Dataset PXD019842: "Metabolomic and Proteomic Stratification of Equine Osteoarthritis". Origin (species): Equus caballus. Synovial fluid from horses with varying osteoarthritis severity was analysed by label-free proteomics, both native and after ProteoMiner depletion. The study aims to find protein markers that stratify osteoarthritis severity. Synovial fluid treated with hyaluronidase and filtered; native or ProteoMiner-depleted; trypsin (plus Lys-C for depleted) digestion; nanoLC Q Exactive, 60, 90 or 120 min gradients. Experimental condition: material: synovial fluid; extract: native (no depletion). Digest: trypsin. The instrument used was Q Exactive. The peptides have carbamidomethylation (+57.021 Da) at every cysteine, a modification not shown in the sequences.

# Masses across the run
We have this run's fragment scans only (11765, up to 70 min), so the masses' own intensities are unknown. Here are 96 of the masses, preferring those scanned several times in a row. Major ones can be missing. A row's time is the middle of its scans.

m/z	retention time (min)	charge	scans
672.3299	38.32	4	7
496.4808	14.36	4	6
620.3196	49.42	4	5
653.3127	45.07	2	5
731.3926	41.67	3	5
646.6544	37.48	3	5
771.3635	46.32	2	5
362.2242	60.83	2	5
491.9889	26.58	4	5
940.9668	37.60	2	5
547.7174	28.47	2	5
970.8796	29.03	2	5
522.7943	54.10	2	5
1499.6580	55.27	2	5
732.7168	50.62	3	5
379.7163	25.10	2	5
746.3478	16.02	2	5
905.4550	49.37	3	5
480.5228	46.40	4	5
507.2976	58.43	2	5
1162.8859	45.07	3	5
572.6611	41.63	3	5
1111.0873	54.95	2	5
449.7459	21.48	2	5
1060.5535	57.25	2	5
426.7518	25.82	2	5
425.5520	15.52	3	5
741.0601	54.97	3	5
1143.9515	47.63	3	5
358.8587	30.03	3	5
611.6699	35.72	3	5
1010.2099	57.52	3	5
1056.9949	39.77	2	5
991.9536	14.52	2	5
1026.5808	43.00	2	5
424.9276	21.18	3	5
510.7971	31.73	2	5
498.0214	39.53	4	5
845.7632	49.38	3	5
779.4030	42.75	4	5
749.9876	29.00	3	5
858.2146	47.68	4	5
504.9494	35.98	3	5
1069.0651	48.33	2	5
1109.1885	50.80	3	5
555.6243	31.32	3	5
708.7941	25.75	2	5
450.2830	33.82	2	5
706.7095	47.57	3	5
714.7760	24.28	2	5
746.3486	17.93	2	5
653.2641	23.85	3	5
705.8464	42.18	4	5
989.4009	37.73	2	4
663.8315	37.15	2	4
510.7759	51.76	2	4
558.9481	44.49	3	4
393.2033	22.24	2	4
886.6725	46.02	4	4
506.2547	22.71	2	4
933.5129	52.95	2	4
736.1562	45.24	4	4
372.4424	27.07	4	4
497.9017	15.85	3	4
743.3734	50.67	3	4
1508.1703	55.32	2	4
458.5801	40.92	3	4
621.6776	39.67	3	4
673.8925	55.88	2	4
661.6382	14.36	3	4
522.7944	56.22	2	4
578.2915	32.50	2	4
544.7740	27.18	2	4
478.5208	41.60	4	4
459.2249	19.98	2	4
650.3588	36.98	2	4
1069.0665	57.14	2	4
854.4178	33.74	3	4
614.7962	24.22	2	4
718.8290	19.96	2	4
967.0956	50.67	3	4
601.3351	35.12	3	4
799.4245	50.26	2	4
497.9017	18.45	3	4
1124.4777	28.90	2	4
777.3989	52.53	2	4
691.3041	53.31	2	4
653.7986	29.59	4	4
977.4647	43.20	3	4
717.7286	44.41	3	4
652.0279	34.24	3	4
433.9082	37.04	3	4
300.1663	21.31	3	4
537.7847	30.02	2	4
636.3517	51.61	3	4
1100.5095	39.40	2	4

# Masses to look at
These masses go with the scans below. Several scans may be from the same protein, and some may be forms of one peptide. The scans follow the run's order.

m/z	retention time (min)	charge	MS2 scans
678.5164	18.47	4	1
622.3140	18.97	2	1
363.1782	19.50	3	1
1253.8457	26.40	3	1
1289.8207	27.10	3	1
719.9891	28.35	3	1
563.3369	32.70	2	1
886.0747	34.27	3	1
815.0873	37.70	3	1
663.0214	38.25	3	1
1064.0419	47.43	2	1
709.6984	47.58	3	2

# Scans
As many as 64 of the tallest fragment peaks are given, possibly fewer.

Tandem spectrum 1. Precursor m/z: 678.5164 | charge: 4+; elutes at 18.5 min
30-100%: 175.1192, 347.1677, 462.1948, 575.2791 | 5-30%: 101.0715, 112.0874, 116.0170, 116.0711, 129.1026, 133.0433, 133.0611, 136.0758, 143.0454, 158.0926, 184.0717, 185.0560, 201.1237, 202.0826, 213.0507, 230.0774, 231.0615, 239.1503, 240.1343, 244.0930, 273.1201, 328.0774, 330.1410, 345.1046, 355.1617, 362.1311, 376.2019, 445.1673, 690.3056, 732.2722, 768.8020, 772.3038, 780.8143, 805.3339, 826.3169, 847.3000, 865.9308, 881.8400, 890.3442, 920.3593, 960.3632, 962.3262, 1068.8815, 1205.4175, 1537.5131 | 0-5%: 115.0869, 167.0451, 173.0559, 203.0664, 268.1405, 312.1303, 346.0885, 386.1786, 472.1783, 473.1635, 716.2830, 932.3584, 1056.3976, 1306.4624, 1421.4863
Peaks accounted for:
175.1192	y1
347.1677	y3
462.1948	y4
575.2791	y5
690.3056	y6
805.3339	y7
920.3593	y8
768.8020	y14 2+
826.3169	y15 2+
890.3442	y16 2+
230.0774	b2
345.1046	b3
473.1635	b4
716.2830	b6
932.3584	b8
780.8143	b14 2+
1068.8815	b19 2+
158.0926	y1-NH3
273.1201	y2-NH3
330.1410	y3-NH3
445.1673	y4-NH3
881.8400	y16-NH3 2+
213.0507	b2-NH3
328.0774	b3-NH3
772.3038	b14-NH3 2+
202.0826	a2
173.0559	internal DG
203.0664	internal DD-CO
231.0615	internal DD
244.0930	internal DQ
346.0885	internal DDD
386.1786	internal DGRG
101.0715	Q immonium
112.0874	R-NH3 immonium
133.0433	C(cam) immonium
Top candidate: NDDQKDTDQDGRGDACDDDIDGDR (confidence 99%)
From: Cartilage oligomeric matrix protein (COMP, F6U3D3)

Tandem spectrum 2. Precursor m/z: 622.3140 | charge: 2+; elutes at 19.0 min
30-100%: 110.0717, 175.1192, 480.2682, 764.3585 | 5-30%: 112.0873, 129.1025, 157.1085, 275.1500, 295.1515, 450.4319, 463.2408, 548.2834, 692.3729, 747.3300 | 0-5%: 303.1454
Peaks accounted for:
175.1192	y1
480.2682	y4
548.2834	b4
764.3585	b6
157.1085	y1-H2O
295.1515	y2-NH3
463.2408	y4-NH3
303.1454	b2-NH3
747.3300	b6-NH3
110.0717	H immonium
112.0873	R-NH3 immonium
Top candidate: RYIDTDPAHR (confidence 90%)
From: Gelsolin (GSN, Q28372)

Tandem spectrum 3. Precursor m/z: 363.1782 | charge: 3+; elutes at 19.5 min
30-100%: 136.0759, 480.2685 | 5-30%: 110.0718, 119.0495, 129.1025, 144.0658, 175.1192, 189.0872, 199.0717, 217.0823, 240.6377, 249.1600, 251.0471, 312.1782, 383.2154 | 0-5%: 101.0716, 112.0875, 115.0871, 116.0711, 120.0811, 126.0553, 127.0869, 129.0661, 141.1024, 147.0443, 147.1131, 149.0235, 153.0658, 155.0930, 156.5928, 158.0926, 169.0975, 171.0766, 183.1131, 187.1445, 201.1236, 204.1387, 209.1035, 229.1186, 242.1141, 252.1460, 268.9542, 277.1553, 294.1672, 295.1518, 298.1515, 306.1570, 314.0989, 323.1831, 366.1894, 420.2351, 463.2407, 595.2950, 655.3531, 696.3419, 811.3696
Peaks accounted for:
175.1192	y1
312.1782	y2
156.5928	y2 2+
383.2154	y3
480.2685	y4
240.6377	y4 2+
595.2950	y5
298.1515	y5 2+
696.3419	y6
811.3696	y7
277.1553	b2
158.0926	y1-NH3
294.1672	y2-H2O
295.1518	y2-NH3
366.1894	y3-NH3
463.2407	y4-NH3
249.1600	a2
141.1024	internal PA-CO
169.0975	internal PA
189.0872	internal DT-CO
199.0717	internal DT-H2O
201.1236	internal ID-CO
209.1035	internal AH
217.0823	internal DT
229.1186	internal ID
306.1570	internal PAH
110.0718	H immonium
112.0875	R-NH3 immonium
136.0759	Y immonium
Top candidate: YIDTDPAHR (confidence 99%)
From: Gelsolin (GSN, Q28372)

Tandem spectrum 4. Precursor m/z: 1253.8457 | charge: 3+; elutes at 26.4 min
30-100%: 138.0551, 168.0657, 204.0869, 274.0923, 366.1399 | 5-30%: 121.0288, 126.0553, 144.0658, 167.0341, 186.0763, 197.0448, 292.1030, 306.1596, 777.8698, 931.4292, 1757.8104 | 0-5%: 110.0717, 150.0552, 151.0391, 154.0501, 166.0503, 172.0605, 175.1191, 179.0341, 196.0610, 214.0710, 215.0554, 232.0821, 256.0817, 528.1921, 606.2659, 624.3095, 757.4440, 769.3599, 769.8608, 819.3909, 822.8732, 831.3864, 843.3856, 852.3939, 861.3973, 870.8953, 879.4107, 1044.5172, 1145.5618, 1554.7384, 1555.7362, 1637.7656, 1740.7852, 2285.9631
Peaks accounted for:
175.1191	y1
306.1596	y2
606.2659	y5
931.4292	y8
1044.5172	y9
1145.5618	y10
624.3095	b6
138.0551	HexNAc fragment
144.0658	HexNAc fragment
168.0657	HexNAc-2H2O
186.0763	HexNAc-H2O
204.0869	HexNAc
274.0923	NeuAc-H2O
292.1030	NeuAc
366.1399	HexHexNAc
528.1921	Hex2HexNAc
777.8698	Y0 2+
879.4107	Y1 2+
1554.7384	Y0
1757.8104	Y1
110.0717	H immonium
1555.7362	Y0 13C
Top candidate: N[Glycan:HexNAc4Hex5NeuAc2]GTHTLPVEQGDMR (confidence 90%)
From: Alpha-2-macroglobulin (A2M, F6RI47)

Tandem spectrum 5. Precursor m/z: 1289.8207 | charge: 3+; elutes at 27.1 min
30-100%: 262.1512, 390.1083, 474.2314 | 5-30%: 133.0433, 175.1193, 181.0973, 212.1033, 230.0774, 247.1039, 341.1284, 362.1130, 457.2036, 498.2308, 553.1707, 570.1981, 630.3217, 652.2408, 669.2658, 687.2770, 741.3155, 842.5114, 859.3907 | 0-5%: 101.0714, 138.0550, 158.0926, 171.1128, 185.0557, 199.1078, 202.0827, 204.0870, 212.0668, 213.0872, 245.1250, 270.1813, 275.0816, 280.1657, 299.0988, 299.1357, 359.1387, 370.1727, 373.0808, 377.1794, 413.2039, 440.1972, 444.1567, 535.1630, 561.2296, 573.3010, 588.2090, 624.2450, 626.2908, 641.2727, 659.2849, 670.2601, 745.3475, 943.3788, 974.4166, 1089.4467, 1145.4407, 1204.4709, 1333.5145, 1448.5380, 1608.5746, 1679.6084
Peaks accounted for:
175.1193	y1
262.1512	y2
377.1794	y3
474.2314	y4
573.3010	y5
630.3217	y6
745.3475	y7
859.3907	y8
974.4166	y9
1089.4467	y10
1204.4709	y11
1333.5145	y12
1448.5380	y13
1608.5746	y14
1679.6084	y15
230.0774	b2
390.1083	b3
588.2090	b5
687.2770	b6
158.0926	y1-NH3
245.1250	y2-NH3
457.2036	y4-NH3
212.0668	b2-H2O
373.0808	b3-NH3
570.1981	b5-H2O
669.2658	b6-H2O
202.0827	a2
362.1130	a3
659.2849	a6
171.1128	internal PT-CO
181.0973	internal PT-H2O
199.1078	internal PT
212.1033	internal PN
213.0872	internal PD
275.0816	internal NC
299.1357	internal PNS
341.1284	internal CPT-H2O
359.1387	internal CPT
370.1727	internal PNSA
498.2308	internal PNSAQ
626.2908	internal PNSAQQ
101.0714	Q immonium
133.0433	C(cam) immonium
Top candidate: DNCPTVPNSAQQDSDSDGQGDACDEDDDNDGVPDSR (confidence 99%)
From: Cartilage oligomeric matrix protein (COMP, F6U3D3)

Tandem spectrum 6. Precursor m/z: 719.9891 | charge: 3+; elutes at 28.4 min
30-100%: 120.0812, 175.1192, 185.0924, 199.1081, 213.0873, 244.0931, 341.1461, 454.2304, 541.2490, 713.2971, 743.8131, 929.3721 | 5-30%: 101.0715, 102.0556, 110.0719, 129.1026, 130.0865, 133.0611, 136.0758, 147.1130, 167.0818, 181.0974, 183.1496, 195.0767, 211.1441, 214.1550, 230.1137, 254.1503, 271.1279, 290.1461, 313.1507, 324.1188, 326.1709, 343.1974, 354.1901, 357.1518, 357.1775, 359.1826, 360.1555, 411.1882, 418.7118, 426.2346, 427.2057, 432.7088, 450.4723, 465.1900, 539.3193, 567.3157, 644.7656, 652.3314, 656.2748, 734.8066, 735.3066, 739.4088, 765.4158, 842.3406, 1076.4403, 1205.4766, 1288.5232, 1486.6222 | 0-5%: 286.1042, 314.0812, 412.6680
Peaks accounted for: no assignments
Top candidate: unknown

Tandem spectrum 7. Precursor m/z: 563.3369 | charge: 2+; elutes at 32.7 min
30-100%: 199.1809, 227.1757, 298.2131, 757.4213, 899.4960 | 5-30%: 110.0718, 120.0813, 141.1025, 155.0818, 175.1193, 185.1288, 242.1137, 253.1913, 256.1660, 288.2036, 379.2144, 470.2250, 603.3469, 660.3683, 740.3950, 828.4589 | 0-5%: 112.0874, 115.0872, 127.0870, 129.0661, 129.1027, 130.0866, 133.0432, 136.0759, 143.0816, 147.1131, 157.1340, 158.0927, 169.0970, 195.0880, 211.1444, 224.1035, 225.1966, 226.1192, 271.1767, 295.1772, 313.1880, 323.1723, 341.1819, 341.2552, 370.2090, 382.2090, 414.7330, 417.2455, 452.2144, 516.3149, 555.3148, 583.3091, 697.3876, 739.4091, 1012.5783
Peaks accounted for:
175.1193	y1
288.2036	y2
417.2455	y3
516.3149	y4
603.3469	y5
660.3683	y6
757.4213	y7
379.2144	y7 2+
828.4589	y8
414.7330	y8 2+
899.4960	y9
1012.5783	y10
227.1757	b2
298.2131	b3
158.0927	y1-NH3
271.1767	y2-NH3
739.4091	y7-H2O
740.3950	y7-NH3
370.2090	y7-H2O 2+
199.1809	a2
115.0872	internal AA-CO
127.0870	internal PG-CO
141.1025	internal AP-CO
143.0816	internal AA
155.0818	internal PG
157.1340	internal LA-CO
169.0970	internal AP
185.1288	internal LA
224.1035	internal PGS-H2O
226.1192	internal APG
242.1137	internal PGS
256.1660	internal LAA
341.1819	internal PGSV
470.2250	internal PGSVE
583.3091	internal PGSVEL
112.0874	R-NH3 immonium
Top candidate: LLAAPGSVELR (confidence 99%)
From: Alpha-2-macroglobulin (A2M, F6RI47)

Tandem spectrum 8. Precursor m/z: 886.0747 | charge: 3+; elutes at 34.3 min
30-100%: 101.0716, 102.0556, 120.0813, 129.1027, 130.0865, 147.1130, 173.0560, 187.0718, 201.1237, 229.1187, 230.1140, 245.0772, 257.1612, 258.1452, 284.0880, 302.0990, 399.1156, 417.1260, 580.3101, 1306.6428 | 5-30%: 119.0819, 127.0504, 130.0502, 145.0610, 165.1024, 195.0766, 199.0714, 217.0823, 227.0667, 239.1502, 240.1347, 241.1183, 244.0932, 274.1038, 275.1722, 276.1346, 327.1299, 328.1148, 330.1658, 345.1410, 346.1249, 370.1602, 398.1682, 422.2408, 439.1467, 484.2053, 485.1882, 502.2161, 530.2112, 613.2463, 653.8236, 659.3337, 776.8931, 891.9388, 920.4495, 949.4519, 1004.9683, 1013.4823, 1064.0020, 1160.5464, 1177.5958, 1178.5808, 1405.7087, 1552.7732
Peaks accounted for:
147.1130	y1
275.1722	y2
422.2408	y3
580.3101	y5
920.4495	y9
1177.5958	y11
1306.6428	y12
653.8236	y12 2+
1405.7087	y13
1552.7732	y14
776.8931	y14 2+
891.9388	y16 2+
949.4519	y17 2+
1013.4823	y18 2+
1064.0020	y19 2+
173.0560	b2
302.0990	b3
417.1260	b4
530.2112	b5
129.1027	y1-H2O
130.0865	y1-NH3
257.1612	y2-H2O
258.1452	y2-NH3
1004.9683	y18-NH3 2+
284.0880	b3-H2O
399.1156	b4-H2O
613.2463	b6-H2O
145.0610	a2
274.1038	a3
502.2161	a5
187.0718	internal GE
199.0714	internal DT-H2O
201.1237	internal DL-CO
217.0823	internal DT
227.0667	internal ED-H2O
229.1187	internal DL
230.1140	internal TQ
244.0932	internal QD
245.0772	internal ED
276.1346	internal FQ
327.1299	internal TQD-H2O
328.1148	internal DTE-H2O
330.1658	internal DLT
345.1410	internal TQD
346.1249	internal DTE
398.1682	internal PAGDG
101.0716	Q immonium
102.0556	E immonium
120.0813	F immonium
Top candidate: DGEDLTQDTEFVETRPAGDGTFQK (confidence 99%)
From: Ig-like domain-containing protein (A0A3Q2HJE2)

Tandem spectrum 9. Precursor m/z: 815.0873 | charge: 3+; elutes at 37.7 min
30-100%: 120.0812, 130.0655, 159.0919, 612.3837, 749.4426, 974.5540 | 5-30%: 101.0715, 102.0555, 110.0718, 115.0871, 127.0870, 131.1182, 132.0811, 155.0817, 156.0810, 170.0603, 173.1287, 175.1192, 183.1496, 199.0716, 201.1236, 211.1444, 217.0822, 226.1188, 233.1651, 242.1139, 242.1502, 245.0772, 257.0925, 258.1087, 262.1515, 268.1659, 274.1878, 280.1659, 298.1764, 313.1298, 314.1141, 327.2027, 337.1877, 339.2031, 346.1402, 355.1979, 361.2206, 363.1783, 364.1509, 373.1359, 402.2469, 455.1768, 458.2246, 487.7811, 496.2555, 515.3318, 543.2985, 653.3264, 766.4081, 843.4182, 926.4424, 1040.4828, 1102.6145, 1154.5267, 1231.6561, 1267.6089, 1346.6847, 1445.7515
Peaks accounted for:
175.1192	y1
274.1878	y2
402.2469	y3
515.3318	y4
612.3837	y5
749.4426	y6
974.5540	y8
487.7811	y8 2+
1102.6145	y9
1231.6561	y10
1346.6847	y11
1445.7515	y12
543.2985	y9-NH3 2+
843.4182	y14-NH3 2+
313.1298	b3-H2O
127.0870	internal GP-CO
155.0817	internal GP
173.1287	internal LS-CO
183.1496	internal PL-CO
201.1236	internal LS
211.1444	internal PL
217.0822	internal DE-CO
226.1188	internal QP
242.1139	internal SGP
242.1502	internal LQ
245.0772	internal DE
258.1087	internal QE
268.1659	internal GPL
280.1659	internal PLS-H2O
298.1764	internal PLS
339.2031	internal PLQ
355.1979	internal SGPL
363.1783	internal PQH
373.1359	internal DEQ
458.2246	internal SLQE
101.0715	Q immonium
102.0555	E immonium
110.0718	H immonium
159.0919	W immonium
Top candidate: WSGPLSLQEVDEQPQHPLQVR (confidence 99%)
From: Phosphatidylethanolamine-binding protein 1 (PEBP1, A0A9L0SR42)

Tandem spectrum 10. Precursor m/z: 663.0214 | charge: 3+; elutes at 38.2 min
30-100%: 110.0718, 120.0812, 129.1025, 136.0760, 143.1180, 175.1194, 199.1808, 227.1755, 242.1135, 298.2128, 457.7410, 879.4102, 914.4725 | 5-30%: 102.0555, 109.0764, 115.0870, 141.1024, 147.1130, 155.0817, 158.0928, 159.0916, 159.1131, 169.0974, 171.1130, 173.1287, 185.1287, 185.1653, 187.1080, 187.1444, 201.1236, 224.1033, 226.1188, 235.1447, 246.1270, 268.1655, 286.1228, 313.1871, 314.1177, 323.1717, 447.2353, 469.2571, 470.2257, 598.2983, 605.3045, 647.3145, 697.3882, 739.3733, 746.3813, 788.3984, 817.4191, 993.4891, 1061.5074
Peaks accounted for:
175.1194	y1
469.2571	y3
598.2983	y4
879.4102	y7
227.1755	b2
298.2128	b3
158.0928	y1-NH3
199.1808	a2
224.1033	internal PGS-H2O
226.1188	internal APG
242.1135	internal PGS
470.2257	internal PGSVE
102.0555	E immonium
110.0718	H immonium
120.0812	F immonium
Top candidate: LLAAPGSVELRGSHEFFR via the M+1 peak (confidence 65%)
From: Alpha-2-macroglobulin (A2M, F6RI47), if the peptide is right

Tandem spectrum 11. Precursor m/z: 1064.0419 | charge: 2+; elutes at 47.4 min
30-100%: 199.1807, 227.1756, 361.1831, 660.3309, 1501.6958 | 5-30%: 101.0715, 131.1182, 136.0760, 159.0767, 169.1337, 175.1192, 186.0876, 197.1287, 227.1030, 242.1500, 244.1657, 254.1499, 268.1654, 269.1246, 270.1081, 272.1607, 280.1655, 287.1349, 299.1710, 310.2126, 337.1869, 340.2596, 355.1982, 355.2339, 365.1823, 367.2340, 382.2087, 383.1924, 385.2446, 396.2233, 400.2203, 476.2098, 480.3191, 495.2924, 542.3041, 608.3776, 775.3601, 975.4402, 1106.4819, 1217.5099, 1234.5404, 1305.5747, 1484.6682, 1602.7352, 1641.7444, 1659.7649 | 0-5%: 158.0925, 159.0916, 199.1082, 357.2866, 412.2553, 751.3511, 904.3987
Peaks accounted for:
175.1192	y1
361.1831	y3
476.2098	y4
660.3309	y6
775.3601	y7
904.3987	y8
975.4402	y9
1106.4819	y10
1234.5404	y11
1305.5747	y12
1501.6958	y14
751.3511	y14 2+
1602.7352	y15
1659.7649	y16
227.1756	b2
340.2596	b3
158.0925	y1-NH3
287.1349	y2-NH3
1217.5099	y11-NH3
1484.6682	y14-NH3
1641.7444	y16-H2O
608.3776	b6-H2O
199.1807	a2
159.0767	internal GT
169.1337	internal PV-CO
186.0876	internal QG
197.1287	internal PV
199.1082	internal TP
242.1500	internal LQ
268.1654	internal PVA
299.1710	internal LQG
355.1982	internal GTPV
355.2339	internal LLQ
396.2233	internal PVAQ
400.2203	internal LQGT
412.2553	internal LLQG
101.0715	Q immonium
Top candidate: ILLQGTPVAQMAEDAIDGER (confidence 99%)
From: Complement C3 (C3, A0A9L0RG95)

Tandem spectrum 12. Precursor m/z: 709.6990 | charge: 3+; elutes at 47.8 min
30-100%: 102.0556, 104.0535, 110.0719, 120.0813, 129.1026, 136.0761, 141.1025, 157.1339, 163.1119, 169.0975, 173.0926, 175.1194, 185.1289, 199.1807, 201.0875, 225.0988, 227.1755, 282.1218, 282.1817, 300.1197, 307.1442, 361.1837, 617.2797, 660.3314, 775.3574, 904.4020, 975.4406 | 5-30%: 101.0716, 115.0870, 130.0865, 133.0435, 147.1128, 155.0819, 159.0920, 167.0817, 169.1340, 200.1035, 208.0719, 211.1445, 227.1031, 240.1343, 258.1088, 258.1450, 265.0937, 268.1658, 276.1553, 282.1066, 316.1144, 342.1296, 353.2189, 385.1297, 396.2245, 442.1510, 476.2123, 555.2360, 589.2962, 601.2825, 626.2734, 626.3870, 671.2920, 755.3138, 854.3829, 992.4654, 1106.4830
The same neutral mass as scan 11, at another charge and at about the same time. The peaks in common include scan 11's y1, y3, y4, y6, y7, y8, y9 and y10.
Peaks accounted for:
175.1194	y1
361.1837	y3
476.2123	y4
589.2962	y5
660.3314	y6
775.3574	y7
904.4020	y8
975.4406	y9
1106.4830	y10
227.1755	b2
626.3870	b6
199.1807	a2
268.1658	internal PVA
316.1144	internal AED
396.2245	internal PVAQ
101.0716	Q immonium
102.0556	E immonium
104.0535	M immonium
Top candidate: ILLQGTPVAQMAEDAIDGER (confidence 99%)
From: Complement C3 (C3, A0A9L0RG95)

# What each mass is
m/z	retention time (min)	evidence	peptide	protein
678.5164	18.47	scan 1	NDDQKDTDQDGRGDACDDDIDGDR	COMP
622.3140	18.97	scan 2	RYIDTDPAHR	GSN
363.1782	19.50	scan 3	YIDTDPAHR	GSN
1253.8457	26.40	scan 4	N[Glycan:HexNAc4Hex5NeuAc2]GTHTLPVEQGDMR	A2M
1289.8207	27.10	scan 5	DNCPTVPNSAQQDSDSDGQGDACDEDDDNDGVPDSR	COMP
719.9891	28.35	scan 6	unknown	-
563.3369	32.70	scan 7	LLAAPGSVELR	A2M
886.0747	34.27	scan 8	DGEDLTQDTEFVETRPAGDGTFQK	Ig-like domain-containing protein (A0A3Q2HJE2)
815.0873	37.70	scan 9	WSGPLSLQEVDEQPQHPLQVR	PEBP1
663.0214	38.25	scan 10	LLAAPGSVELRGSHEFFR via the M+1 peak (uncertain)	A2M, if the peptide is right
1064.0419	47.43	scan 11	ILLQGTPVAQMAEDAIDGER	Complement C3 (A0A9L0RG95)
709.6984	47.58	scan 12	ILLQGTPVAQMAEDAIDGER	Complement C3 (A0A9L0RG95)

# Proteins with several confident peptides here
- Scans 1 and 5: 2 peptides of Cartilage oligomeric matrix protein (COMP, F6U3D3). These scans cover residues 360-383 and 450-485 of its 761 residues.
- Scans 2 and 3: 2 peptides of Gelsolin (GSN, Q28372). These scans cover residues 678-687 of its 731 residues.
- Scans 4 and 7: 2 peptides of Alpha-2-macroglobulin (A2M, F6RI47). These scans cover residues 508-521 and 705-715 of its 1476 residues. Scan 10 may belong here too.